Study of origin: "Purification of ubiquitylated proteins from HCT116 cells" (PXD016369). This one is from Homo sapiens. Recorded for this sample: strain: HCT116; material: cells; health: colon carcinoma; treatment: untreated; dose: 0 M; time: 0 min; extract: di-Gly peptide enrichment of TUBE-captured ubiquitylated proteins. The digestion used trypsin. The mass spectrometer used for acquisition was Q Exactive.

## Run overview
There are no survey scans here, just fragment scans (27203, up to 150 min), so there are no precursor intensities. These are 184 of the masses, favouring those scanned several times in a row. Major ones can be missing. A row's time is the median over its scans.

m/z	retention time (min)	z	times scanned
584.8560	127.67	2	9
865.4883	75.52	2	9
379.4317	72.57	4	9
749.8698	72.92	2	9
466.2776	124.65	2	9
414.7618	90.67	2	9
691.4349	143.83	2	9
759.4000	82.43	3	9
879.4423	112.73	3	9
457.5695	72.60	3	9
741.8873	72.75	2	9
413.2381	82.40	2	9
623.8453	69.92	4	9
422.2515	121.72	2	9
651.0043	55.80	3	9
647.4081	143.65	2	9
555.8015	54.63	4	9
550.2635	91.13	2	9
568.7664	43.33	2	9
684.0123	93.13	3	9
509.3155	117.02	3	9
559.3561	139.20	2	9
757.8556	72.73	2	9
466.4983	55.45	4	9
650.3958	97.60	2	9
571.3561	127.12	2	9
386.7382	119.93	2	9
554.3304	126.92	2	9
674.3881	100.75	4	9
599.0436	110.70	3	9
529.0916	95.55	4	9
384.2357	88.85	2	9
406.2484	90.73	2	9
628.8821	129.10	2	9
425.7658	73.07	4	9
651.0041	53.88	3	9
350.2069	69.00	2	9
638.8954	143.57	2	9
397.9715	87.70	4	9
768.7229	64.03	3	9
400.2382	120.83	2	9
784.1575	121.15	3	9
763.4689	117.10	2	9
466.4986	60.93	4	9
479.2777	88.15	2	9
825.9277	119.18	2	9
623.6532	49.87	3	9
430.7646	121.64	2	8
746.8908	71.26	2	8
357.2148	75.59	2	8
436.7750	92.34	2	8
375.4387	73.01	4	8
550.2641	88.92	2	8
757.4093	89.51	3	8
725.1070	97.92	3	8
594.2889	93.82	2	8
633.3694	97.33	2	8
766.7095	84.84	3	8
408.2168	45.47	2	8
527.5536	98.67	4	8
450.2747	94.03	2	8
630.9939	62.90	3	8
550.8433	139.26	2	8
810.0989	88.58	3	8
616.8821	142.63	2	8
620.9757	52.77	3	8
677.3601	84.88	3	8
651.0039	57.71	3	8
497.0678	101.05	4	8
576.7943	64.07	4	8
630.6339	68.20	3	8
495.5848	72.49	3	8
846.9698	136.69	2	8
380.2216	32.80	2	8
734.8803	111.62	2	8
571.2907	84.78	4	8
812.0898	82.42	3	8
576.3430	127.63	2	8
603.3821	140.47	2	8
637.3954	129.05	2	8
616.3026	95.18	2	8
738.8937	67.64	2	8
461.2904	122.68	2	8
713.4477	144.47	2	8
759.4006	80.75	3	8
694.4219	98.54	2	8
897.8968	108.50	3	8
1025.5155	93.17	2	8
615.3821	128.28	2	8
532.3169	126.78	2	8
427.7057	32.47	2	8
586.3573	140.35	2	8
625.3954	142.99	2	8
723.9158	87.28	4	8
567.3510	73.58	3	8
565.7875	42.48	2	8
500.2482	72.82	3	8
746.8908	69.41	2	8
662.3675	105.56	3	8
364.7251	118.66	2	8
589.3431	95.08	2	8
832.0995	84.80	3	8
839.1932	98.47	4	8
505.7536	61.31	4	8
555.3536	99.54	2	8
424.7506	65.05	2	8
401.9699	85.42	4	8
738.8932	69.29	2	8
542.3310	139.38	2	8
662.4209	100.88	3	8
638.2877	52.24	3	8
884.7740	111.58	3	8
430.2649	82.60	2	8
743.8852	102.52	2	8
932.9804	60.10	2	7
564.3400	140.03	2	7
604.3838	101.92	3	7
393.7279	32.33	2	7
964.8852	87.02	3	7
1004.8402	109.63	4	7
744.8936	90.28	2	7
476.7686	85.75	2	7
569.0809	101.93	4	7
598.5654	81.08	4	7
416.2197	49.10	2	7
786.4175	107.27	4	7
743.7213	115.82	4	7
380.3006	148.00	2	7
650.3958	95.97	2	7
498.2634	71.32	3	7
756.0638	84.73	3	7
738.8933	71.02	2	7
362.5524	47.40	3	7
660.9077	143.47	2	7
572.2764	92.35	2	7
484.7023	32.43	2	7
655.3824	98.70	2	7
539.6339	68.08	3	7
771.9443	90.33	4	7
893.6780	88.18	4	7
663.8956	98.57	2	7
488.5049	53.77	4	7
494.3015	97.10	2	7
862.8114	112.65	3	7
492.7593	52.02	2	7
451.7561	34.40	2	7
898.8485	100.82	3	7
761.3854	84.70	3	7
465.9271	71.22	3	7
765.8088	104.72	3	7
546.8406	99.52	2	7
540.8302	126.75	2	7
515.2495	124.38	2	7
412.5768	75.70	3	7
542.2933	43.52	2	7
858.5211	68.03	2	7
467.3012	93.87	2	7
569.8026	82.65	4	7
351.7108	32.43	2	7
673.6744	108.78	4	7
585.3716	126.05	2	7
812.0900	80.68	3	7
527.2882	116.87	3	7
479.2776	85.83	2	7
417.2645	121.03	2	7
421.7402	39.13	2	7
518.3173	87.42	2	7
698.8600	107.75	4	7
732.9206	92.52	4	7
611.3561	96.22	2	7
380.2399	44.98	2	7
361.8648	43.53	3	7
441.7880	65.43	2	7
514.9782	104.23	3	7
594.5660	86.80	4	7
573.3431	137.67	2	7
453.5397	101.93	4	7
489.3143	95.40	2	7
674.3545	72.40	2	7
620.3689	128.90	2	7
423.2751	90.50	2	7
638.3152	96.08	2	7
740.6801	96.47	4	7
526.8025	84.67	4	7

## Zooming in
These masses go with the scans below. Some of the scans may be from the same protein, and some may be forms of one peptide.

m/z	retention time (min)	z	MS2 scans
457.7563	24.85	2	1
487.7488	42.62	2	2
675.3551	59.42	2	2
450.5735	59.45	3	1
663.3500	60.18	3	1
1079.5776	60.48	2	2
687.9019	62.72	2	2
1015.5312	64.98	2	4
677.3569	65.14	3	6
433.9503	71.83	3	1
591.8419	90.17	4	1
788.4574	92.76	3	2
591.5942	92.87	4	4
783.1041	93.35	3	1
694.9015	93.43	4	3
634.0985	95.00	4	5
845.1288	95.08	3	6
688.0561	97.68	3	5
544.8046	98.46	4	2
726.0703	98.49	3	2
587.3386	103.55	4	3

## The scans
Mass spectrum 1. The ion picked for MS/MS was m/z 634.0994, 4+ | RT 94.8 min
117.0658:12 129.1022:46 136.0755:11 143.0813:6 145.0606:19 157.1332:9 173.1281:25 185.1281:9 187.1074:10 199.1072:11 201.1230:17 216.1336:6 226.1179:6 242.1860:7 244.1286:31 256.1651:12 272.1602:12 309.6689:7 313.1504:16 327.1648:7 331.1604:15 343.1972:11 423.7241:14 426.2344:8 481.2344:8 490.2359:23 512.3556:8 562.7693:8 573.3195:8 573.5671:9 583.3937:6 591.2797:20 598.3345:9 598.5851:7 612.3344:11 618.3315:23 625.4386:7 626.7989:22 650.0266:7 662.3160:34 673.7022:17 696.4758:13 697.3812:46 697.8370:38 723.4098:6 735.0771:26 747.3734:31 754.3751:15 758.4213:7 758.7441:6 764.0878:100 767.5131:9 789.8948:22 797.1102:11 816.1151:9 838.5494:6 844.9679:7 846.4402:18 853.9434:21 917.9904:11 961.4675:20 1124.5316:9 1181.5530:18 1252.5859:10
Annotation: 490.2359 is y4, 618.3315 is y5 +K, 309.6689 is y5 2+, 747.3734 is y6 +E, 846.4402 is y7 +V, 423.7241 is y7 2+, 961.4675 is y8 +D, 481.2344 is y8 2+, 1124.5316 is y9 +Y, 562.7693 is y9 2+, 1181.5530 is y10 +G, 591.2797 is y10 2+, 1252.5859 is y11 +A, 626.7989 is y11 2+, 662.3160 is y12 2+ +A, 697.8370 is y13 2+ +A, 754.3751 is y14 2+ +L, 789.8948 is y15 2+ +A, 853.9434 is y16 2+ +K, 917.9904 is y17 2+ +K, 612.3344 is y17 3+, 650.0266 is y18 3+ +L, 673.7022 is y19 3+ +A, 697.3812 is y20 3+ +A, 735.0771 is y21 3+ +L, 764.0878 is y22 3+ +S, 573.3195 is y22 4+, 797.1102 is y23 3+ +V, 816.1151 is y24 3+ +G, 145.0606 is b2 +SG, 244.1286 is b3 +V, 331.1604 is b4 +S, 226.1179 is b3-H2O, 313.1504 is b4-H2O, 426.2344 is b5-H2O, 117.0658 is a2, 216.1336 is a3, 143.0813 is int(AA), 157.1332 is int(LA-CO), 173.1281 is int(SL-CO), 185.1281 is int(LA), 187.1074 is int(VS), 201.1230 is int(SL), 242.1860 is int(LK), 256.1651 is int(LAA), 272.1602 is int(SLA), 343.1972 is int(SLAA), 136.0755 is imm Y, 573.5671 is y22 4+ isotope
Potential peptides:
* SGVSLAALKKALAAAGYDVEKNNSR (0.99)

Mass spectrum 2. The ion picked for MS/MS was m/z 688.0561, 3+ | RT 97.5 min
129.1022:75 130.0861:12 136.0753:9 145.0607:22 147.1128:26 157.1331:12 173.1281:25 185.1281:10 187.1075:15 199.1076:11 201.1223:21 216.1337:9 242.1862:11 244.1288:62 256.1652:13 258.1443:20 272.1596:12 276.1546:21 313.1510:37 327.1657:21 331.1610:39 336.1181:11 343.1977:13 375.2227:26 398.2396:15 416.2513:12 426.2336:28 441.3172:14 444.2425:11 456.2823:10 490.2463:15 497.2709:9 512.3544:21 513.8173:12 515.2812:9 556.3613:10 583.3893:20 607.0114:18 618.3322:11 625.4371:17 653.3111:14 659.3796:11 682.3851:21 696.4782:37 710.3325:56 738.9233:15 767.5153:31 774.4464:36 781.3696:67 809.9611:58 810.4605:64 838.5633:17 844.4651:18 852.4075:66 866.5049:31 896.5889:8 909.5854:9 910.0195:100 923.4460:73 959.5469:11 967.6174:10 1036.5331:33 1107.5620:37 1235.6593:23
Relative to scan 1, this peptide measures about 471.22 Da lighter. Shared peaks include scan 1's b2, b3 and b4. Shifted by that mass: that scan's y5 to 147.1128 (y1 here), y6 to 276.1546 (y2 here), y7 to 375.2227 (y3 here), y8 to 490.2463 (y4 here), y9 to 653.3111 (y5 here).
Annotation: 147.1128 is y1 +K, 276.1546 is y2 +E, 375.2227 is y3 +V, 490.2463 is y4 +D, 653.3111 is y5 +Y, 710.3325 is y6 +G, 781.3696 is y7 +A, 852.4075 is y8 +A, 923.4460 is y9 +A, 1036.5331 is y10 +L, 1107.5620 is y11 +A, 1235.6593 is y12 +K, 618.3322 is y12 2+, 682.3851 is y13 2+ +K, 738.9233 is y14 2+ +L, 774.4464 is y15 2+ +A, 809.9611 is y16 2+ +A, 866.5049 is y17 2+ +L, 910.0195 is y18 2+ +S, 607.0114 is y18 3+, 959.5469 is y19 2+ +V, 145.0607 is b2 +SG, 244.1288 is b3 +V, 331.1610 is b4 +S, 444.2425 is b5 +L, 515.2812 is b6 +A, 513.8173 is b11 2+, 844.4651 is b18 2+, 129.1022 is y1-H2O, 130.0861 is y1-NH3, 258.1443 is y2-H2O, 313.1510 is b4-H2O, 426.2336 is b5-H2O, 497.2709 is b6-H2O, 810.4605 is b9-NH3, 216.1337 is a3, 416.2513 is a5, 157.1331 is int(LA-CO), 173.1281 is int(SL-CO), 185.1281 is int(LA), 187.1075 is int(VS), 201.1223 is int(SL), 242.1862 is int(LK), 256.1652 is int(LAA), 272.1596 is int(SLA), 336.1181 is int(GYD), 343.1977 is int(SLAA), 441.3172 is int(ALKK), 136.0753 is imm Y
Potential peptides:
* SGVSLAALKKALAAAGYDVEK (0.99)

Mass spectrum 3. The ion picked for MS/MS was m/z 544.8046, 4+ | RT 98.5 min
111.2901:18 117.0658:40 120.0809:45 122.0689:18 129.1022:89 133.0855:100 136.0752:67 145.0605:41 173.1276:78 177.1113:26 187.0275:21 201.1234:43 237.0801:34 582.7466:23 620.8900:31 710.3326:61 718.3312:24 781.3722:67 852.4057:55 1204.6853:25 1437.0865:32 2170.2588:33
Annotation: 710.3326 is y6, 781.3722 is y7 +A, 852.4057 is y8 +A, 145.0605 is b2 +SG, 129.1022 is y1-H2O, 117.0658 is a2, 136.0752 is imm Y
Potential peptides:
* SGVSLAALKK(+114.04)ALAAAGYDVEK (0.30)
* SGVSLAALK(+114.04)KALAAAGYDVEK (0.30)
* another sequence or form (0.40)

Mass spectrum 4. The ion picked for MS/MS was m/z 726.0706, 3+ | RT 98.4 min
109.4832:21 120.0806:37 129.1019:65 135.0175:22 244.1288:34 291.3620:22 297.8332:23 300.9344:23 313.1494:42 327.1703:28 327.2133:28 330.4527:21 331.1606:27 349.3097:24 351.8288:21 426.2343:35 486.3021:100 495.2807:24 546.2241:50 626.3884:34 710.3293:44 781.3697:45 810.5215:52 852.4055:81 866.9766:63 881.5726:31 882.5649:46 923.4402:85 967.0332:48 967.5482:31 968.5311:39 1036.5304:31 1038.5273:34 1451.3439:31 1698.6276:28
Annotation: 710.3293 is y6, 781.3697 is y7 +A, 852.4055 is y8 +A, 923.4402 is y9 +A, 1036.5304 is y10 +L, 866.9766 is y16 2+, 967.0332 is y18 2+ +SL, 244.1288 is b3 +SGV, 331.1606 is b4 +S, 129.1019 is y1-H2O, 313.1494 is b4-H2O, 426.2343 is b5-H2O
Potential peptides:
* SGVSLAALKK(+114.04)ALAAAGYDVEK (0.50)
* SGVSLAALK(+114.04)KALAAAGYDVEK (0.40)

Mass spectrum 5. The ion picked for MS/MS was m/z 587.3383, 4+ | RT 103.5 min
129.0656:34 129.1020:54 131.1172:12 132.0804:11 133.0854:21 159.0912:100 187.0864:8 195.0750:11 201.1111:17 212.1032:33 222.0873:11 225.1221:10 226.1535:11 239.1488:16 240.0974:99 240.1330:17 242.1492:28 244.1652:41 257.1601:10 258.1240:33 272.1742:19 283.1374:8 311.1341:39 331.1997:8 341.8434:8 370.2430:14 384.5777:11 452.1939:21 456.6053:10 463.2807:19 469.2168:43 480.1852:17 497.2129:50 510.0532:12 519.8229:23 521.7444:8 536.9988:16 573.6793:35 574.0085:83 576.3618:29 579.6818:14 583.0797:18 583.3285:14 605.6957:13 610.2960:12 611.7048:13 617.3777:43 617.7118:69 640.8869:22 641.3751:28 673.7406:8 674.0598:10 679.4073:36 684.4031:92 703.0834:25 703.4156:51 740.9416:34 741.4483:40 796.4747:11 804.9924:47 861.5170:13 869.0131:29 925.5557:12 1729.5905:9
Annotation: 244.1652 is y2 +PK, 331.1997 is y3 +S, 925.5557 is y8, 463.2807 is y8 2+, 519.8229 is y9 2+ +I, 576.3618 is y10 2+ +L, 384.5777 is y10 3+, 640.8869 is y11 2+ +E, 684.4031 is y12 2+ +S, 456.6053 is y12 3+, 740.9416 is y13 2+ +I, 804.9924 is y14 2+ +K, 536.9988 is y14 3+, 869.0131 is y15 2+ +Q, 579.6818 is y15 3+, 617.3777 is y16 3+ +I, 679.4073 is y17 3+ +W, 703.0834 is y18 3+ +A, 240.0974 is b2 +(-17.03)-QQ, 311.1341 is b3 +A, 497.2129 is b4 +W, 610.2960 is b5 +I, 129.1020 is y1-H2O, 226.1535 is y2-H2O, 796.4747 is y14-NH3 2+, 222.0873 is b2-H2O, 480.1852 is b4-NH3, 212.1032 is a2, 283.1374 is a3, 469.2168 is a4, 583.0797 is precursor-NH3 4+, 242.1492 is int(IQ), 257.1601 is int(QK), 258.1240 is int(AW), 370.2430 is int(IQK), 159.0912 is imm W, 583.3285 is precursor-NH3 4+ isotope, 617.7118 is y16 3+ isotope, 703.4156 is y18 3+ isotope, 741.4483 is y13 2+ isotope
Potential peptides:
* (-17.03)-QQAWIQKISELIKRPNVSPK (0.99)

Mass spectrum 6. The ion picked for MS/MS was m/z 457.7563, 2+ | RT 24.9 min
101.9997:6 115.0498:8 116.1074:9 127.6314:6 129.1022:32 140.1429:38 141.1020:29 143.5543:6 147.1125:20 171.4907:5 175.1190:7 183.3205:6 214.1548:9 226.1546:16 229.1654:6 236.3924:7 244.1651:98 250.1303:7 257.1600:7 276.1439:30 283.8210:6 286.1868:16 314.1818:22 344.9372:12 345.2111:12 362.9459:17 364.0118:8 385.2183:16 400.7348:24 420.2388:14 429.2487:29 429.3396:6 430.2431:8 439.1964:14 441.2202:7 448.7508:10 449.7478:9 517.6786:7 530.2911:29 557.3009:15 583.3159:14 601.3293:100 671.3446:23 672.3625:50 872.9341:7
Annotation: 147.1125 is y1 +K, 244.1651 is y2 +P, 345.2111 is y3 +T, 530.2911 is y6 +GGA, 601.3293 is y7 +A, 672.3625 is y8 +A, 314.1818 is b2 +K(+114.04)A, 385.2183 is b3 +A, 250.1303 is b5 2+ +GG, 671.3446 is b7 +AT, 129.1022 is y1-H2O, 226.1546 is y2-H2O, 583.3159 is y7-H2O, 286.1868 is a2, 448.7508 is precursor-H2O 2+, 115.0498 is int(GG)
Potential peptides:
* K(+114.04)AAGGATPK (0.99)

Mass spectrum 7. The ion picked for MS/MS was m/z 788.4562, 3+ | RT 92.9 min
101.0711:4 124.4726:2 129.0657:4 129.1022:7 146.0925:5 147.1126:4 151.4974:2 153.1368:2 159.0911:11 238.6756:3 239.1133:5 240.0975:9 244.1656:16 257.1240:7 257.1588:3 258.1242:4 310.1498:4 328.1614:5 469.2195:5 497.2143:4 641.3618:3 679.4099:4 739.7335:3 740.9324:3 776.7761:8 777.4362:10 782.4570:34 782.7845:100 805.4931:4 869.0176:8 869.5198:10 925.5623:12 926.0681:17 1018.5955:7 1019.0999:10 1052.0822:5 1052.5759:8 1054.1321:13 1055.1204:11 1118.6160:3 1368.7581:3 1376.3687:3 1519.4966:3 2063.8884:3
Compared with scan 5, this peptide measures about 17.02 Da heavier. Shared peaks include scan 5's y2, y8, y13 2+ and y15 2+. Moved by the same mass: scan 5's b2 to 257.1240, b3 to 328.1614.
Annotation: 147.1126 is y1 +K, 244.1656 is y2 +P, 641.3618 is y6, 925.5623 is y8 +KR, 740.9324 is y13 2+, 869.0176 is y15 2+ +QK, 1018.5955 is y17 2+ +WI, 1054.1321 is y18 2+ +A, 257.1240 is b2 +QQ, 328.1614 is b3 +A, 129.1022 is y1-H2O, 239.1133 is b2-H2O, 240.0975 is b2-NH3, 310.1498 is b3-H2O, 497.2143 is b4-NH3, 1052.0822 is b18-NH3 2+, 101.0711 is a1, 782.4570 is precursor-H2O 3+, 782.7845 is precursor-NH3 3+, 257.1588 is int(QK), 258.1242 is int(AW), 159.0911 is imm W, 869.5198 is y15 2+ isotope, 1019.0999 is y17 2+ isotope, 1052.5759 is b18-NH3 2+ isotope
Potential peptides:
* QQAWIQKISELIKRPNVSPK (0.90)

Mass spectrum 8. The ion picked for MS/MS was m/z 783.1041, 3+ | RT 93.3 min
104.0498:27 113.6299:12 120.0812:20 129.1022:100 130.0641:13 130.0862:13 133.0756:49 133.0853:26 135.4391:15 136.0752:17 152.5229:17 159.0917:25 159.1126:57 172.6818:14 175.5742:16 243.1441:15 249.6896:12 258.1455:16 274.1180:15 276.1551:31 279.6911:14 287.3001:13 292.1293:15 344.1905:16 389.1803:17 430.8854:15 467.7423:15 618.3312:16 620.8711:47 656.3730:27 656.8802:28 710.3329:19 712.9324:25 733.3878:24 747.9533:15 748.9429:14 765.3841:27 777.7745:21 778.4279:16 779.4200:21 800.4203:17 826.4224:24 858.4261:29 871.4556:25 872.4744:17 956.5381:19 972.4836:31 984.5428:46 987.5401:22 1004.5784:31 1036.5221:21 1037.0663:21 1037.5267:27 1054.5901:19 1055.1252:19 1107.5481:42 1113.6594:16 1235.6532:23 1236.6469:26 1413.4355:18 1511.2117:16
Compared with scan 2, this peptide measures about 285.14 Da heavier. The peaks in common include scan 2's y2, y6, y10, y11, y12 and y12 2+. Shifted by that mass: that scan's b6 to 800.4203 (b8 here).
Annotation: 276.1551 is y2 +EK, 710.3329 is y6, 1036.5221 is y10, 1107.5481 is y11 +A, 1235.6532 is y12 +K, 618.3312 is y12 2+, 800.4203 is b8, 871.4556 is b9 +A, 984.5428 is b10 +L, 620.8711 is b12 2+ +KK, 712.9324 is b14 2+ +AL, 129.1022 is y1-H2O, 130.0862 is y1-NH3, 258.1455 is y2-H2O, 292.1293 is int(AGY), 136.0752 is imm Y, 1236.6469 is y12 isotope
Potential peptides:
* ERSGVSLAALKKALAAAGYDVEK (0.90)

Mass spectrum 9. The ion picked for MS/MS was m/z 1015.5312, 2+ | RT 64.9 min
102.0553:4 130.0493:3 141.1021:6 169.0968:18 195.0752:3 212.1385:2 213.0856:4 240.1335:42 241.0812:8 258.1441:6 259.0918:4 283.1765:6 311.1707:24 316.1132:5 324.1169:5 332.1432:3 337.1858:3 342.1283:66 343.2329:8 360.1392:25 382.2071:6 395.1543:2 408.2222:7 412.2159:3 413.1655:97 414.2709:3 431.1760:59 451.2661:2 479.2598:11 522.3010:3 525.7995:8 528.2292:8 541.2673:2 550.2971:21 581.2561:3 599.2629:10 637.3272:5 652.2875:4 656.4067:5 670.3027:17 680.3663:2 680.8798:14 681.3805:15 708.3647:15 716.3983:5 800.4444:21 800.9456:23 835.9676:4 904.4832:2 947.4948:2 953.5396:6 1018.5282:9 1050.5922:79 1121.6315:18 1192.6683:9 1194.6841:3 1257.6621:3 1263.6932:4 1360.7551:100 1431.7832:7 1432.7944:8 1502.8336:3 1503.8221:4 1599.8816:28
Annotation: 343.2329 is y3 +PVK, 414.2709 is y4 +A, 656.4067 is y5 +K(+114.04), 953.5396 is y8 +PAE, 1050.5922 is y9 +P, 1121.6315 is y10 +A, 1192.6683 is y11 +A, 1263.6932 is y12 +A, 1360.7551 is y13 +P, 680.8798 is y13 2+, 1431.7832 is y14 +A, 716.3983 is y14 2+, 1502.8336 is y15 +A, 1599.8816 is y16 +P, 800.4444 is y16 2+, 835.9676 is y17 2+ +A, 130.0493 is b1 +(+42.01)-S, 259.0918 is b2 +E, 360.1392 is b3 +T, 431.1760 is b4 +A, 528.2292 is b5 +P, 599.2629 is b6 +A, 670.3027 is b7 +A, 241.0812 is b2-H2O, 342.1283 is b3-H2O, 413.1655 is b4-H2O, 581.2561 is b6-H2O, 652.2875 is b7-H2O, 102.0553 is a1, 332.1432 is a3, 141.1021 is int(AP-CO), 169.0968 is int(AP), 240.1335 is int(APA), 311.1707 is int(APAA), 337.1858 is int(PAAP), 408.2222 is int(PAAPA), 479.2598 is int(PAAPAA), 637.3272 is int(PPAEK(+114.04)), 708.3647 is int(PPAEK(+114.04)A), 681.3805 is y13 2+ isotope, 800.9456 is y16 2+ isotope, 1432.7944 is y14 isotope
Potential peptides:
* (+42.01)-SETAPAAPAAAPPAEK(+114.04)APVK (0.95)

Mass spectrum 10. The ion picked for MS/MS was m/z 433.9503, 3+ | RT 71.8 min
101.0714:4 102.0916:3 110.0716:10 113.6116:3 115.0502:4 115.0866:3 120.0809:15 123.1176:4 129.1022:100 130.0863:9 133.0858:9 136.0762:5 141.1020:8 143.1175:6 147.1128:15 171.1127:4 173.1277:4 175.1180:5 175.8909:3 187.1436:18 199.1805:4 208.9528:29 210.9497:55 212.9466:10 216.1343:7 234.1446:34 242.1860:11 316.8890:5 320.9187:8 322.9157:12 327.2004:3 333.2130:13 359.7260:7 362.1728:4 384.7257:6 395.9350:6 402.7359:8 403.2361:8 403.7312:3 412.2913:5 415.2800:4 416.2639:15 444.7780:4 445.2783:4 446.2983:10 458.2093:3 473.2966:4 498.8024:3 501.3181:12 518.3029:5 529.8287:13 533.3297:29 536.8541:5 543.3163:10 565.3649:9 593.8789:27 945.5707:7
Annotation: 147.1128 is y1 +K, 234.1446 is y2 +S, 333.2130 is y3 +V, 446.2983 is y4 +L, 533.3297 is y5 +S, 444.7780 is y7 2+ +LK(+114.04), 945.5707 is y8 +G, 529.8287 is y9 2+ +L, 593.8789 is y10 2+ +K, 242.1860 is b2 +IK, 412.2913 is b4 +LG, 129.1022 is y1-H2O, 130.0863 is y1-NH3, 216.1343 is y2-H2O, 445.2783 is y7 2+ isotope
Potential peptides:
* IKLGLK(+114.04)SLVSK (0.80)
* IKLGIK(+114.04)SLVSK (0.15)

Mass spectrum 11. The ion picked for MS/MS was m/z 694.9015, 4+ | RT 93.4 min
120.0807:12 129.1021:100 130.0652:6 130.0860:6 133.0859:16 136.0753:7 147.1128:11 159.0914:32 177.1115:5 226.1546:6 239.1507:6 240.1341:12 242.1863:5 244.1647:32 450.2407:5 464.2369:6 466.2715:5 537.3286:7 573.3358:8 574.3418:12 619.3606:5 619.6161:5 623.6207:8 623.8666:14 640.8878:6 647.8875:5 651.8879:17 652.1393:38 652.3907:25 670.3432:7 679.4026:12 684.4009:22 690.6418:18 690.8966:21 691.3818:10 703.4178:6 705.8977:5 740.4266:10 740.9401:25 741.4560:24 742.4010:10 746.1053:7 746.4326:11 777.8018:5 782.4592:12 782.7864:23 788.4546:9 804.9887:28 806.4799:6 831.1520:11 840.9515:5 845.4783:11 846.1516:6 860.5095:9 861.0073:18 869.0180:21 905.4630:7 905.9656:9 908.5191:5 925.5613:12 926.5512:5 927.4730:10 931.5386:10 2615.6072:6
Against scan 7, the neutral mass is about 413.23 Da heavier. The peaks in common include that scan's y1, y2, y8, y13 2+ and y15 2+. Shifted by that mass: scan 7's b2 to 670.3432 (b6 here).
Annotation: 147.1128 is y1 +K, 244.1647 is y2 +P, 925.5613 is y8, 640.8878 is y11 2+ +ELI, 684.4009 is y12 2+ +S, 740.9401 is y13 2+ +I, 804.9887 is y14 2+ +K, 869.0180 is y15 2+ +Q, 679.4026 is y17 3+ +WI, 788.4546 is y20 3+ +QQA, 831.1520 is y21 3+ +K, 651.8879 is y22 4+ +I, 670.3432 is b6, 927.4730 is b8 +AW, 464.2369 is b8 2+, 129.1021 is y1-H2O, 130.0860 is y1-NH3, 226.1546 is y2-H2O, 908.5191 is y8-NH3, 860.5095 is y15-NH3 2+, 690.6418 is precursor-NH3 4+, 159.0914 is imm W, 652.1393 is y22 4+ isotope, 652.3907 is y22 4+ 2nd isotope, 690.8966 is precursor-NH3 4+ isotope, 861.0073 is y15-NH3 2+ isotope
Potential peptides:
* GDIKQQAWIQKISELIKRPNVSPK (0.99)

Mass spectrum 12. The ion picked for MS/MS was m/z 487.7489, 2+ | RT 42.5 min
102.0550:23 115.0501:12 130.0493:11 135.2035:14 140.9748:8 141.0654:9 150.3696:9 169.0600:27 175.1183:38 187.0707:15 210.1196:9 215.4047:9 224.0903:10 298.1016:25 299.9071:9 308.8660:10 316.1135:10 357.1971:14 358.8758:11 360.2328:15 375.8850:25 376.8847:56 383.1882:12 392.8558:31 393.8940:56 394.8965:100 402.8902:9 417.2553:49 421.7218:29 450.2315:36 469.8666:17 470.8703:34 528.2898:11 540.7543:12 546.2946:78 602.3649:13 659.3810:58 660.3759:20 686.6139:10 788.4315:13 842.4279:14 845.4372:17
Annotation: 175.1183 is y1 +R, 417.2553 is y2 +K(+114.04), 546.2946 is y3 +E, 659.3810 is y4 +L, 845.4372 is y6 +GE, 187.0707 is b2 +EG, 316.1135 is b3 +E, 528.2898 is y3-H2O, 169.0600 is b2-H2O, 298.1016 is b3-H2O, 102.0550 is a1
Potential peptides:
* EGELEK(+114.04)R (0.99)

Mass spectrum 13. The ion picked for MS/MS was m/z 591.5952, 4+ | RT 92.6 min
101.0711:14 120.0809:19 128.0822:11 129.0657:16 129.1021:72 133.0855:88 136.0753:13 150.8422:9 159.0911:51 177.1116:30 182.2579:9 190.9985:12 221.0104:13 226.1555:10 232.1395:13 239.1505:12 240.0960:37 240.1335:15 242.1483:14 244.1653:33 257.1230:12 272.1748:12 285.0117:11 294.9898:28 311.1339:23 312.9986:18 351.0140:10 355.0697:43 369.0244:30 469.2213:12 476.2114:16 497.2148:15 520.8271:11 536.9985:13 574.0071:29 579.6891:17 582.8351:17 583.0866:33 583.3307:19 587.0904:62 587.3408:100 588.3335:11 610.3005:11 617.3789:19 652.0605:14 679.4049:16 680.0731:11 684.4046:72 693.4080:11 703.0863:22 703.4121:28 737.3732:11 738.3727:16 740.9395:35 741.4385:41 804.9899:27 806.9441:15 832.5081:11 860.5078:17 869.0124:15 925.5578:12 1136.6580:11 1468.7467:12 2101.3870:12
The same neutral mass as scan 7, at another charge and at about the same time. Shared peaks include that scan's b2, y2, y8, y13 2+ and y15 2+.
Annotation: 244.1653 is y2 +PK, 925.5578 is y8, 684.4046 is y12 2+, 740.9395 is y13 2+ +I, 804.9899 is y14 2+ +K, 536.9985 is y14 3+, 869.0124 is y15 2+ +Q, 579.6891 is y15 3+, 617.3789 is y16 3+ +I, 679.4049 is y17 3+ +W, 703.0863 is y18 3+ +A, 257.1230 is b2 +QQ, 129.1021 is y1-H2O, 226.1555 is y2-H2O, 860.5078 is y15-NH3 2+, 240.0960 is b2-NH3, 311.1339 is b3-NH3, 497.2148 is b4-NH3, 610.3005 is b5-NH3, 737.3732 is b6-H2O, 101.0711 is a1, 587.0904 is precursor-H2O 4+, 587.3408 is precursor-NH3 4+, 242.1483 is int(IQ), 159.0911 is imm W, 741.4385 is y13 2+ isotope
Potential peptides:
* QQAWIQKISELIKRPNVSPK (0.90)

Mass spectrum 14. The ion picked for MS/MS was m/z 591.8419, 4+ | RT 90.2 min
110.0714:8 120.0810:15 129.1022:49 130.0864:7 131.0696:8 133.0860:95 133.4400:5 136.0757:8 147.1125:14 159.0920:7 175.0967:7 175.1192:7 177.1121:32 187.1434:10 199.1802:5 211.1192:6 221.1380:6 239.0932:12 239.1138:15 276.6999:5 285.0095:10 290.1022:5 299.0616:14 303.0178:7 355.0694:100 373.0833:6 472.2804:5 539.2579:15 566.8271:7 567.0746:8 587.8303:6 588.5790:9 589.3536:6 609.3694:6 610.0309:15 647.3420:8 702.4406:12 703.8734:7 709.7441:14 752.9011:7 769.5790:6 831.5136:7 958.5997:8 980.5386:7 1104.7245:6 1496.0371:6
Annotation: 147.1125 is y1 +K, 187.1434 is y3 2+ +LI, 589.3536 is y5 +SE, 702.4406 is y6 +I, 958.5997 is y8 +QK, 609.3694 is y15 3+, 239.1138 is b2 +TH, 539.2579 is b5 +KGD, 647.3420 is b11 2+, 703.8734 is b12 2+ +I, 129.1022 is y1-H2O, 130.0864 is y1-NH3, 211.1192 is a2, 110.0714 is imm H, 159.0920 is imm W
Potential peptides:
* THKGDIKQQAWIQKISELIK (0.90)

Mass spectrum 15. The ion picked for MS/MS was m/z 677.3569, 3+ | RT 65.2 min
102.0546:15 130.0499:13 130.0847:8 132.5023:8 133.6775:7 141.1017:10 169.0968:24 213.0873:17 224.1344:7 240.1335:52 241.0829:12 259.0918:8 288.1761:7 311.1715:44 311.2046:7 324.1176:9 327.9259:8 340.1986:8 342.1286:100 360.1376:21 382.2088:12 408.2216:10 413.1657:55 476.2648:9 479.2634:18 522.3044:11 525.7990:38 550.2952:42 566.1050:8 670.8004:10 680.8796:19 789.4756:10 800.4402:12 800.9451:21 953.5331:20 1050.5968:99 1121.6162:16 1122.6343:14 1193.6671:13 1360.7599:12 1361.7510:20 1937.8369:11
Annotation: 953.5331 is y8, 1050.5968 is y9 +P, 525.7990 is y9 2+, 1121.6162 is y10 +A, 1360.7599 is y13 +PAA, 680.8796 is y13 2+, 800.4402 is y16 2+ +PAA, 130.0499 is b1 +(+42.01)-S, 259.0918 is b2 +E, 360.1376 is b3 +T, 241.0829 is b2-H2O, 342.1286 is b3-H2O, 413.1657 is b4-H2O, 102.0546 is a1, 141.1017 is int(AP-CO), 169.0968 is int(AP), 240.1335 is int(APA), 311.1715 is int(APAA), 408.2216 is int(PAAPA), 800.9451 is y16 2+ isotope
Potential peptides:
* (+42.01)-SETAPAAPAAAPPAEKAPVK(+114.04) (0.50)
* (+42.01)-SETAPAAPAAAPPAEK(+114.04)APVK (0.40)

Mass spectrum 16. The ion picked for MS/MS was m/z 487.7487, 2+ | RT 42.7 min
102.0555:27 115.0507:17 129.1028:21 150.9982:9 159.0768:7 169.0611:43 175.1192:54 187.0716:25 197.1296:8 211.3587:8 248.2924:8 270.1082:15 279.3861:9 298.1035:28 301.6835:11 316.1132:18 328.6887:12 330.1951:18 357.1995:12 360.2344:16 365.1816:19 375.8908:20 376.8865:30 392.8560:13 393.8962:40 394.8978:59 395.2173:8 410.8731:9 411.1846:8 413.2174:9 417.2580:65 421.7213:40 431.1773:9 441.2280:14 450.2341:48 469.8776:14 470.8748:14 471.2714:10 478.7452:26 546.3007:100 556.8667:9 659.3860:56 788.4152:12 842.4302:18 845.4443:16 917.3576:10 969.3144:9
Same precursor as scan 12 and at about the same time. Recurring here: scan 12's b2, b3, y1, y2, y3, y4 and y6.
Annotation: 175.1192 is y1 +R, 417.2580 is y2 +K(+114.04), 546.3007 is y3 +E, 659.3860 is y4 +L, 330.1951 is y4 2+, 845.4443 is y6 +GE, 187.0716 is b2 +EG, 316.1132 is b3 +E, 169.0611 is b2-H2O, 298.1035 is b3-H2O, 411.1846 is b4-H2O, 102.0555 is a1, 159.0768 is a2, 478.7452 is precursor-H2O 2+
Potential peptides:
* EGELEK(+114.04)R (0.99)

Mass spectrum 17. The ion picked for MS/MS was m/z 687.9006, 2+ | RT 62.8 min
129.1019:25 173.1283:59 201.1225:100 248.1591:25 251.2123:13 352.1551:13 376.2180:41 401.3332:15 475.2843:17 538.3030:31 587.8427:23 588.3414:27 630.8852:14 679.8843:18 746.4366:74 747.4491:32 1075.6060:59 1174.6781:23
Annotation: 248.1591 is y2 +TK, 376.2180 is y3 +Q, 475.2843 is y4 +V, 746.4366 is y7 +GTL, 1075.6060 is y9 +SK(+114.04), 538.3030 is y9 2+, 1174.6781 is y10 +V, 587.8427 is y10 2+, 201.1225 is b2 +SL, 129.1019 is y1-H2O, 173.1283 is a2, 588.3414 is y10 2+ isotope
Potential peptides:
* SLVSK(+114.04)GTLVQTK (0.99)

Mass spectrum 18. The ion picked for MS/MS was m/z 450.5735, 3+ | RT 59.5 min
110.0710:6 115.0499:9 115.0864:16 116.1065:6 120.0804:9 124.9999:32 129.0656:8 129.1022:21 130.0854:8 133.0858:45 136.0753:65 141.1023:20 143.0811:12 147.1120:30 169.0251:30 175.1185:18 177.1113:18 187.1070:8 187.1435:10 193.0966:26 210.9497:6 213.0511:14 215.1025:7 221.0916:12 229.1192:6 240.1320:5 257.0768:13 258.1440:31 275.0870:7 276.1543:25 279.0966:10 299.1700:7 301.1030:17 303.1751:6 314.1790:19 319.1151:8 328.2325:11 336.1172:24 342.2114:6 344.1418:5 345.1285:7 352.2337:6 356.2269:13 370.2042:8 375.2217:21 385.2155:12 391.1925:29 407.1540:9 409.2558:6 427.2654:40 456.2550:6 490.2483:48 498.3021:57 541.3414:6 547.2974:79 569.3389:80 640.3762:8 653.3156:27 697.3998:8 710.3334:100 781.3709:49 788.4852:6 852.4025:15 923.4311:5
Compared with scan 2, the neutral mass is about 712.45 Da lighter. Shared peaks include scan 2's y2, y3, y4, y5, y6, y7, y8 and y9.
Annotation: 147.1120 is y1 +K, 276.1543 is y2 +E, 375.2217 is y3 +V, 490.2483 is y4 +D, 653.3156 is y5 +Y, 710.3334 is y6 +G, 781.3709 is y7 +A, 391.1925 is y7 2+, 852.4025 is y8 +A, 923.4311 is y9 +A, 314.1790 is b2 +K(+114.04)A, 427.2654 is b3 +L, 498.3021 is b4 +A, 569.3389 is b5 +A, 640.3762 is b6 +A, 697.3998 is b7 +G, 129.1022 is y1-H2O, 130.0854 is y1-NH3, 258.1440 is y2-H2O, 409.2558 is b3-H2O, 541.3414 is a5, 115.0864 is int(AA-CO), 129.0656 is int(AG), 143.0811 is int(AA), 187.1070 is int(DV-CO), 193.0966 is int(GY-CO), 215.1025 is int(DV), 221.0916 is int(GY), 229.1192 is int(VE), 279.0966 is int(YD), 336.1172 is int(GYD), 344.1418 is int(DVE), 407.1540 is int(AGYD), 136.0753 is imm Y
Potential peptides:
* K(+114.04)ALAAAGYDVEK (0.99)

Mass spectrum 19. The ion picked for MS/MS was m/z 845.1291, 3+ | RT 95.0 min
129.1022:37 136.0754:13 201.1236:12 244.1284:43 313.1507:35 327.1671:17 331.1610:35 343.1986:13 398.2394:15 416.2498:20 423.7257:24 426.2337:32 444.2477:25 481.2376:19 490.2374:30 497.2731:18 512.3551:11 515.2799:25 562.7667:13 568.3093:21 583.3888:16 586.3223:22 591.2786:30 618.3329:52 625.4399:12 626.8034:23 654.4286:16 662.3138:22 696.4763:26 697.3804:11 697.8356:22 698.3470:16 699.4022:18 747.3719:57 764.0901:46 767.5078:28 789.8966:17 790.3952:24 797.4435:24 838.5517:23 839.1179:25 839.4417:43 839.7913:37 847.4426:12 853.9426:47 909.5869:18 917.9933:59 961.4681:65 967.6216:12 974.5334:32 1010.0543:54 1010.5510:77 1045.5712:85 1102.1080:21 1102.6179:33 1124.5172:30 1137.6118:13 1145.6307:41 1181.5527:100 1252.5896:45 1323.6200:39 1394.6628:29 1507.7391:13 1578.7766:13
Same neutral mass as scan 1, in a different charge state and at about the same time. Shared peaks include scan 1's y11, y11 2+, y12 2+, y13 2+, y15 2+, y16 2+, y17 2+ and y22 3+.
Annotation: 490.2374 is y4, 618.3329 is y5 +K, 747.3719 is y6 +E, 423.7257 is y7 2+ +V, 961.4681 is y8 +D, 481.2376 is y8 2+, 1124.5172 is y9 +Y, 562.7667 is y9 2+, 1181.5527 is y10 +G, 591.2786 is y10 2+, 1252.5896 is y11 +A, 626.8034 is y11 2+, 1323.6200 is y12 +A, 662.3138 is y12 2+, 1394.6628 is y13 +A, 697.8356 is y13 2+, 1507.7391 is y14 +L, 1578.7766 is y15 +A, 789.8966 is y15 2+, 853.9426 is y16 2+ +K, 917.9933 is y17 2+ +K, 974.5334 is y18 2+ +L, 1010.0543 is y19 2+ +A, 1045.5712 is y20 2+ +A, 1102.1080 is y21 2+ +L, 1145.6307 is y22 2+ +S, 764.0901 is y22 3+, 244.1284 is b3 +SGV, 331.1610 is b4 +S, 444.2477 is b5 +L, 515.2799 is b6 +A, 586.3223 is b7 +A, 699.4022 is b8 +L, 313.1507 is b4-H2O, 426.2337 is b5-H2O, 497.2731 is b6-H2O, 568.3093 is b7-H2O, 416.2498 is a5, 839.1179 is precursor-H2O 3+, 839.4417 is precursor-NH3 3+, 201.1236 is int(SL), 343.1986 is int(SLAA), 136.0754 is imm Y, 790.3952 is y15 2+ isotope, 1010.5510 is y19 2+ isotope, 1102.6179 is y21 2+ isotope
Potential peptides:
* SGVSLAALKKALAAAGYDVEKNNSR (0.99)

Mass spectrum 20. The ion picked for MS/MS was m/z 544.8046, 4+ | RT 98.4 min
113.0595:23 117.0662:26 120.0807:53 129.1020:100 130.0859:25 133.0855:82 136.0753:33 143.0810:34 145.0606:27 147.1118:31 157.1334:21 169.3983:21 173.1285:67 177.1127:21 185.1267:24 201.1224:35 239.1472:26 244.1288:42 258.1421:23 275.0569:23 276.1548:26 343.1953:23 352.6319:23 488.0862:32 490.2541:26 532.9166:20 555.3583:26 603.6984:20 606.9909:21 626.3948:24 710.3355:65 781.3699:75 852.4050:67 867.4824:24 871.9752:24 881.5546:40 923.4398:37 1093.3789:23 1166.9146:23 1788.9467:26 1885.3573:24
Annotation: 147.1118 is y1 +K, 276.1548 is y2 +E, 490.2541 is y4 +DV, 710.3355 is y6 +GY, 781.3699 is y7 +A, 852.4050 is y8 +A, 923.4398 is y9 +A, 145.0606 is b2 +SG, 244.1288 is b3 +V, 129.1020 is y1-H2O, 130.0859 is y1-NH3, 258.1421 is y2-H2O, 117.0662 is a2, 343.1953 is int(SLAA), 555.3583 is int(ALKK(+114.04)), 136.0753 is imm Y
Potential peptides:
* SGVSLAALKK(+114.04)ALAAAGYDVEK (0.45)
* SGVSLAALK(+114.04)KALAAAGYDVEK (0.45)

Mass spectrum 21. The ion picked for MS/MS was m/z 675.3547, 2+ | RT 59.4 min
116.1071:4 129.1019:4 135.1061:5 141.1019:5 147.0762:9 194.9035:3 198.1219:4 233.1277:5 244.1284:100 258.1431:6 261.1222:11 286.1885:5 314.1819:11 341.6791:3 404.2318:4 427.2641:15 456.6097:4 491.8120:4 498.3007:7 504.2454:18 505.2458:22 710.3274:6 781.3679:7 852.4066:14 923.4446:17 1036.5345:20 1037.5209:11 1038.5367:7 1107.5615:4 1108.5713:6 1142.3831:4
The same neutral mass as scan 18, in a different charge state and at about the same time. The peaks in common include that scan's b2, b3, b4, y6, y7, y8 and y9.
Annotation: 710.3274 is y6, 781.3679 is y7 +A, 852.4066 is y8 +A, 923.4446 is y9 +A, 1036.5345 is y10 +L, 1107.5615 is y11 +A, 314.1819 is b2 +K(+114.04)A, 427.2641 is b3 +L, 498.3007 is b4 +A, 129.1019 is y1-H2O, 258.1431 is y2-H2O, 286.1885 is a2, 1108.5713 is y11 isotope
Potential peptides:
* K(+114.04)ALAAAGYDVEK (0.99)

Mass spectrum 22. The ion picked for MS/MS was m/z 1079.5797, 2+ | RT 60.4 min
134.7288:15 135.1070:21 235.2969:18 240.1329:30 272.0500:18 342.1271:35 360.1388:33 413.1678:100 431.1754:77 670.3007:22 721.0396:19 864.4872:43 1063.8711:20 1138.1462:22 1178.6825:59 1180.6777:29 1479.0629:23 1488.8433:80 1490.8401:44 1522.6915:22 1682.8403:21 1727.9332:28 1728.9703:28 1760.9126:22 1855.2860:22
Annotation: 1178.6825 is y10, 1488.8433 is y14, 864.4872 is y17 2+ +PAA, 360.1388 is b3 +(+42.01)-SET, 431.1754 is b4 +A, 670.3007 is b7 +PAA, 342.1271 is b3-H2O, 413.1678 is b4-H2O, 240.1329 is int(APA)
Potential peptides:
* (+42.01)-SETAPAAPAAAPPAEK(+114.04)APVKK (0.25)
* (+42.01)-SETAPAAPAAAPPAEKAPVKK(+114.04) (0.20)
* (+42.01)-SETAPAAPAAAPPAEKAPVK(+114.04)K (0.15)
* another sequence or form (0.40)

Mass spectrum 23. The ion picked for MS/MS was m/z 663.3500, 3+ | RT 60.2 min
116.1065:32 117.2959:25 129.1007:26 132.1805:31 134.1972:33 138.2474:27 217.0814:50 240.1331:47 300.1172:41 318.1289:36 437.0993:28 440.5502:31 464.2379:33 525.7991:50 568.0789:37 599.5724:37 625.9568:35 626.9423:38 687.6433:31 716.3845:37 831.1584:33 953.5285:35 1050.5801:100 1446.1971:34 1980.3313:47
Annotation: 525.7991 is y9 2+, 217.0814 is b2 +SE, 318.1289 is b3 +T, 129.1007 is y1-H2O, 300.1172 is b3-H2O, 240.1331 is int(APA)
Potential peptides:
* SETAPAAPAAAPPAEK(+114.04)APVK (0.30)
* SETAPAAPAAAPPAEKAPVK(+114.04) (0.25)
* another sequence or form (0.45)

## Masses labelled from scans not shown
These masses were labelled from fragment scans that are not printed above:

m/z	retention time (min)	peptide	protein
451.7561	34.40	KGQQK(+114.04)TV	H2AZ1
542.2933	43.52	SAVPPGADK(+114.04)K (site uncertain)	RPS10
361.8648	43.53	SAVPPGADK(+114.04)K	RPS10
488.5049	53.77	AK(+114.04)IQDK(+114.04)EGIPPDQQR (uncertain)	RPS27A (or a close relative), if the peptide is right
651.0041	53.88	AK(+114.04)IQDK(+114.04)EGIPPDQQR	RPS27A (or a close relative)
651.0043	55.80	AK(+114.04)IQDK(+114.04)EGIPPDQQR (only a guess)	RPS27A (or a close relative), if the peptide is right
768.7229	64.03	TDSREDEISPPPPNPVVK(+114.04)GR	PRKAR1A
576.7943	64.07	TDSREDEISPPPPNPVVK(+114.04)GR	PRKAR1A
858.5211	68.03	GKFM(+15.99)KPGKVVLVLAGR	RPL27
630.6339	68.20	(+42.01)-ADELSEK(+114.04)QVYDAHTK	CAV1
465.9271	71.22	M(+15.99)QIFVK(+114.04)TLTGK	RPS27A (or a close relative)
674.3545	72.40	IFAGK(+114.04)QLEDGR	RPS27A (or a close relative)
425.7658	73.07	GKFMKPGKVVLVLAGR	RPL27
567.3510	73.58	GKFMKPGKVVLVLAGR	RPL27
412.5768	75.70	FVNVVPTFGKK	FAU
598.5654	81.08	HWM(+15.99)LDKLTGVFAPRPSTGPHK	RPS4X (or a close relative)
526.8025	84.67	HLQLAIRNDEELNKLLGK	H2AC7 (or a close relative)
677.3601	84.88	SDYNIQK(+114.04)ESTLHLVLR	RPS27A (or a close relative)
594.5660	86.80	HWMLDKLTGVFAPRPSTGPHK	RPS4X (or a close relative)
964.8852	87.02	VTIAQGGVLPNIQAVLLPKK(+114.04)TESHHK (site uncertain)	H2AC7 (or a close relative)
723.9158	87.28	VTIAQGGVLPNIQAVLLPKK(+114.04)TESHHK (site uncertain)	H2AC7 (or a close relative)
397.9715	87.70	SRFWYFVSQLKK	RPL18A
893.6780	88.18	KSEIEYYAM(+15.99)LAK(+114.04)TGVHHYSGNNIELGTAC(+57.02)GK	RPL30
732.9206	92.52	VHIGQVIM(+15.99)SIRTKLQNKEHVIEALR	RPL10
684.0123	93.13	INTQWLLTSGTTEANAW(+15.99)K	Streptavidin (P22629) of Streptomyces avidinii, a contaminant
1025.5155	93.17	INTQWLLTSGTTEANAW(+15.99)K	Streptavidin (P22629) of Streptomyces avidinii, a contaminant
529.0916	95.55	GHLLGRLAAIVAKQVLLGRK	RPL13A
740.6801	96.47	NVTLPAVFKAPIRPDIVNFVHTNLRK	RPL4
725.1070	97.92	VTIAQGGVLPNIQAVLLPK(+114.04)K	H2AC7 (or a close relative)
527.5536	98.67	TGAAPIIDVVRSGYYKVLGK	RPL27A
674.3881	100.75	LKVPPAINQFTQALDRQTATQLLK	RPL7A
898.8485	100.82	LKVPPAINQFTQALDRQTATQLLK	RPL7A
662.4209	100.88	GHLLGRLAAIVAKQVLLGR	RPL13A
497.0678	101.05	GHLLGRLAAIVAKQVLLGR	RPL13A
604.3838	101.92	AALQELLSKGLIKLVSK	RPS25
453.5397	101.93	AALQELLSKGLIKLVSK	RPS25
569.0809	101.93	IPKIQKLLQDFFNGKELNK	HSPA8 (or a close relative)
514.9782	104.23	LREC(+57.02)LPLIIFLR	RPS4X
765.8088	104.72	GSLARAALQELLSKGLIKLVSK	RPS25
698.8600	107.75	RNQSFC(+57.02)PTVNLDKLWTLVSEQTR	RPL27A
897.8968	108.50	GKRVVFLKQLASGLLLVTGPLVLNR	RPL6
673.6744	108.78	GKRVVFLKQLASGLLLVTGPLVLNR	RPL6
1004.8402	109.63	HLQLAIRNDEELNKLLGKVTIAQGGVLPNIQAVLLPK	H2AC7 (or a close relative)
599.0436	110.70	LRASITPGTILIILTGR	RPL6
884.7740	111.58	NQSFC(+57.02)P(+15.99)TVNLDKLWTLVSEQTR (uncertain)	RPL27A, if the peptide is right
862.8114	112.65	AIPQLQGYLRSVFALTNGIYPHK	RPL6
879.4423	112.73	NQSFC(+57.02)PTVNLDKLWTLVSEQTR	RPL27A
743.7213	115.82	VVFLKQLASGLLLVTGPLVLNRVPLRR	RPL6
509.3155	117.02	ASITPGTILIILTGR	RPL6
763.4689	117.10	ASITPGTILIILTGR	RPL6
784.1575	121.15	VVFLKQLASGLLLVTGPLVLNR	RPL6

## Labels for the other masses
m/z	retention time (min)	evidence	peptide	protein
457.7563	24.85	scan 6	K(+114.04)AAGGATPK	H1-2
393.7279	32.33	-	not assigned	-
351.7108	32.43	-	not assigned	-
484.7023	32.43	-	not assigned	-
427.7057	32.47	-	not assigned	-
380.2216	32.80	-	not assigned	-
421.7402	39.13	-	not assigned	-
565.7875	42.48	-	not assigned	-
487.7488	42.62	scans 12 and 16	EGELEK(+114.04)R	PHLDA2 (or a close relative)
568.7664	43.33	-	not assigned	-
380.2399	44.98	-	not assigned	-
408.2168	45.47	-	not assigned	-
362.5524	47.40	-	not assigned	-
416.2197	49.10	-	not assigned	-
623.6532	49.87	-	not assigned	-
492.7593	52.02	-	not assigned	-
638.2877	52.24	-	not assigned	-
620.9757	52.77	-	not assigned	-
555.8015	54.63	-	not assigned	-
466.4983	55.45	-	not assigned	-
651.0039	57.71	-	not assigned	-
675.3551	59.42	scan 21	K(+114.04)ALAAAGYDVEK	H1-2 (or a close relative)
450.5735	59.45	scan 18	K(+114.04)ALAAAGYDVEK	H1-2 (or a close relative)
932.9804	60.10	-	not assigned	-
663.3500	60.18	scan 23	SETAPAAPAAAPPAEK(+114.04)APVK (only a guess)	H1-2, if the peptide is right
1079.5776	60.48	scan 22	(+42.01)-SETAPAAPAAAPPAEK(+114.04)APVKK (only a guess)	H1-2, if the peptide is right
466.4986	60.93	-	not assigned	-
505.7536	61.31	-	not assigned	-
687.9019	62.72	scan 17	SLVSK(+114.04)GTLVQTK	H1-2 (or a close relative)
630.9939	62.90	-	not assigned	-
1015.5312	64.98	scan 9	(+42.01)-SETAPAAPAAAPPAEK(+114.04)APVK	H1-2
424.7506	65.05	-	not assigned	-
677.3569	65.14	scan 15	(+42.01)-SETAPAAPAAAPPAEKAPVK(+114.04) (site uncertain)	H1-2
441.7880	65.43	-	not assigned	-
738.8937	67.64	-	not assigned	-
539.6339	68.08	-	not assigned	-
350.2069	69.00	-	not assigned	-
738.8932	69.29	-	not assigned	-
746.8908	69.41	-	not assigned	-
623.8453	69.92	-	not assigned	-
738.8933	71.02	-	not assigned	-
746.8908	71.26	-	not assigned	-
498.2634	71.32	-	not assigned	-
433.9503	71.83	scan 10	IKLGLK(+114.04)SLVSK (I or L uncertain)	H1-2 (or a close relative)
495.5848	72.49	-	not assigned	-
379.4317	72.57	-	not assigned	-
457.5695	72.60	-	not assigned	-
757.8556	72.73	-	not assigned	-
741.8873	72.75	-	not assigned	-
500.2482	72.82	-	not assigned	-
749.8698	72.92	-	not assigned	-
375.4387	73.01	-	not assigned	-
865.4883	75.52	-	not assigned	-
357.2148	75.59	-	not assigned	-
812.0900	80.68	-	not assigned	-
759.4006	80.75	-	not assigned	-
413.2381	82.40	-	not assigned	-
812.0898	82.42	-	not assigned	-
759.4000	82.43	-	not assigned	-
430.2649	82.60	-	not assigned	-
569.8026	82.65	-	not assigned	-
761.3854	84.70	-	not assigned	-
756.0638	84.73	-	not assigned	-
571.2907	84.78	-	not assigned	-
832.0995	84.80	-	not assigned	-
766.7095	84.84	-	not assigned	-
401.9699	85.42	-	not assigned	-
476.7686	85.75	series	probably a PEG-type polymer or detergent, in a series 44.026 Da apart in neutral mass	-
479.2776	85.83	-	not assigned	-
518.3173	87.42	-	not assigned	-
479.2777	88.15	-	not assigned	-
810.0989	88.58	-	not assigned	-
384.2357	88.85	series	probably a PEG-type polymer or detergent, in a series 44.026 Da apart in neutral mass	-
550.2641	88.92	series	probably a PEG-type polymer or detergent, in a series 44.026 Da apart in neutral mass	-
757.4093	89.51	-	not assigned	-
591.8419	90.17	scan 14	THKGDIKQQAWIQKISELIK	LYAR
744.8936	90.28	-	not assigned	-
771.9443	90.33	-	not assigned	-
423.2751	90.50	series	probably a PEG-type polymer or detergent, in a series 44.026 Da apart in neutral mass	-
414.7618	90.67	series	probably a PEG-type polymer or detergent, in a series 44.026 Da apart in neutral mass	-
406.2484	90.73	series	probably a PEG-type polymer or detergent, in a series 44.026 Da apart in neutral mass	-
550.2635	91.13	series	probably a PEG-type polymer or detergent, in a series 44.026 Da apart in neutral mass	-
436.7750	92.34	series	probably a PEG-type polymer or detergent, in a series 44.026 Da apart in neutral mass	-
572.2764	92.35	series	probably a PEG-type polymer or detergent, in a series 44.026 Da apart in neutral mass	-
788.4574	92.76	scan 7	QQAWIQKISELIKRPNVSPK	LYAR
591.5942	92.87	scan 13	QQAWIQKISELIKRPNVSPK	LYAR
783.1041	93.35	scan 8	ERSGVSLAALKKALAAAGYDVEK	H1-2 (or a close relative)
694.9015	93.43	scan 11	GDIKQQAWIQKISELIKRPNVSPK	LYAR
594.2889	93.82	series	probably a PEG-type polymer or detergent, in a series 44.026 Da apart in neutral mass	-
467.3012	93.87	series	probably a PEG-type polymer or detergent, in a series 44.026 Da apart in neutral mass	-
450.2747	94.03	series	probably a PEG-type polymer or detergent, in a series 44.026 Da apart in neutral mass	-
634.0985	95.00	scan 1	SGVSLAALKKALAAAGYDVEKNNSR	H1-2 (or a close relative)
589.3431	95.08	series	probably a PEG-type polymer or detergent, in a series 44.026 Da apart in neutral mass	-
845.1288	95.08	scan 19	SGVSLAALKKALAAAGYDVEKNNSR	H1-2 (or a close relative)
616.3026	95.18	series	probably a PEG-type polymer or detergent, in a series 44.026 Da apart in neutral mass	-
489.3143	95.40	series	probably a PEG-type polymer or detergent, in a series 44.026 Da apart in neutral mass	-
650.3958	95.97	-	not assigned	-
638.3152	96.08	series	probably a PEG-type polymer or detergent, in a series 44.026 Da apart in neutral mass	-
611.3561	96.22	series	probably a PEG-type polymer or detergent, in a series 44.026 Da apart in neutral mass	-
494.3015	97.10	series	probably a PEG-type polymer or detergent, in a series 44.026 Da apart in neutral mass	-
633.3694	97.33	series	probably a PEG-type polymer or detergent, in a series 44.026 Da apart in neutral mass	-
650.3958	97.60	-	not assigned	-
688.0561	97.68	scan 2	SGVSLAALKKALAAAGYDVEK	H1-2 (or a close relative)
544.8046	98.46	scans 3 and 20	SGVSLAALKK(+114.04)ALAAAGYDVEK (site uncertain)	H1-2 (or a close relative)
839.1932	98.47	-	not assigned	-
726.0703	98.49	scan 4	SGVSLAALKK(+114.04)ALAAAGYDVEK (site uncertain)	H1-2 (or a close relative)
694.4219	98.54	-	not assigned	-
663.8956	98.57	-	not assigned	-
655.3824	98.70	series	probably a PEG-type polymer or detergent, in a series 44.026 Da apart in neutral mass	-
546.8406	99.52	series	probably a PEG-type polymer or detergent, in a series 44.026 Da apart in neutral mass	-
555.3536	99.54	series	probably a PEG-type polymer or detergent, in a series 44.026 Da apart in neutral mass	-
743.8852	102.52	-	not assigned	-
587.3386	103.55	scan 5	(-17.03)-QQAWIQKISELIKRPNVSPK	LYAR
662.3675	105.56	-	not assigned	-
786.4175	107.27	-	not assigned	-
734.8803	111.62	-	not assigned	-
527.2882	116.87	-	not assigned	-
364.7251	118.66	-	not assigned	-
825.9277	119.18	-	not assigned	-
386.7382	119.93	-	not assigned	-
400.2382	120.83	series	probably a PEG-type polymer or detergent, in a series 44.026 Da apart in neutral mass	-
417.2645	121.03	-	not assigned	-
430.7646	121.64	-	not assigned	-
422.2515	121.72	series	probably a PEG-type polymer or detergent, in a series 44.026 Da apart in neutral mass	-
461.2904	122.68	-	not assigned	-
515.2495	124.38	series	probably a PEG-type polymer or detergent, in a series 44.026 Da apart in neutral mass	-
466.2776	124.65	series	probably a PEG-type polymer or detergent, in a series 44.026 Da apart in neutral mass	-
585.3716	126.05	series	probably a PEG-type polymer or detergent, in a series 44.026 Da apart in neutral mass	-
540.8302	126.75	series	probably a PEG-type polymer or detergent, in a series 44.026 Da apart in neutral mass	-
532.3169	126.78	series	probably a PEG-type polymer or detergent, in a series 44.026 Da apart in neutral mass	-
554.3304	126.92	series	probably a PEG-type polymer or detergent, in a series 44.026 Da apart in neutral mass	-
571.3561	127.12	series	probably a PEG-type polymer or detergent, in a series 44.026 Da apart in neutral mass	-
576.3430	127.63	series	probably a PEG-type polymer or detergent, in a series 44.026 Da apart in neutral mass	-
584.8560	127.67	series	probably a PEG-type polymer or detergent, in a series 44.026 Da apart in neutral mass	-
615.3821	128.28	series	probably a PEG-type polymer or detergent, in a series 44.026 Da apart in neutral mass	-
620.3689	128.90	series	probably a PEG-type polymer or detergent, in a series 44.026 Da apart in neutral mass	-
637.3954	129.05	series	probably a PEG-type polymer or detergent, in a series 44.026 Da apart in neutral mass	-
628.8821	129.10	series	probably a PEG-type polymer or detergent, in a series 44.026 Da apart in neutral mass	-
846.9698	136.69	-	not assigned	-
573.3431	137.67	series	probably a PEG-type polymer or detergent, in a series 44.026 Da apart in neutral mass	-
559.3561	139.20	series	probably a PEG-type polymer or detergent, in a series 44.026 Da apart in neutral mass	-
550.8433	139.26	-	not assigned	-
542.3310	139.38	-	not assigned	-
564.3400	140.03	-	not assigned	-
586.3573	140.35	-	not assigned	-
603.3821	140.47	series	probably a PEG-type polymer or detergent, in a series 44.026 Da apart in neutral mass	-
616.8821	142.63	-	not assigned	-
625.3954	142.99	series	probably a PEG-type polymer or detergent, in a series 44.026 Da apart in neutral mass	-
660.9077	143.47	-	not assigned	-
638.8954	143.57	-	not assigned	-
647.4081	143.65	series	probably a PEG-type polymer or detergent, in a series 44.026 Da apart in neutral mass	-
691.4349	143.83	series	probably a PEG-type polymer or detergent, in a series 44.026 Da apart in neutral mass	-
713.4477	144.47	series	probably a PEG-type polymer or detergent, in a series 44.026 Da apart in neutral mass	-
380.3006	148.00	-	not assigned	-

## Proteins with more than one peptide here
- Scans 1, 2, 4, 6, 8, 9, 10, 15, 17, 18, 19, 20 and 21: 8 peptides of Histone H1.2 (H1-2, P16403). These scans cover residues 2-21, 53-97 and 140-148 of its 213 residues. 6 of the peptides could also come from a close relative. Scans 3, 22 and 23 may belong here too.
- Scans 5, 7, 11, 13 and 14: 3 peptides of Cell growth-regulating nucleolar protein (LYAR, Q9NX58). These scans cover residues 67-93 of its 379 residues.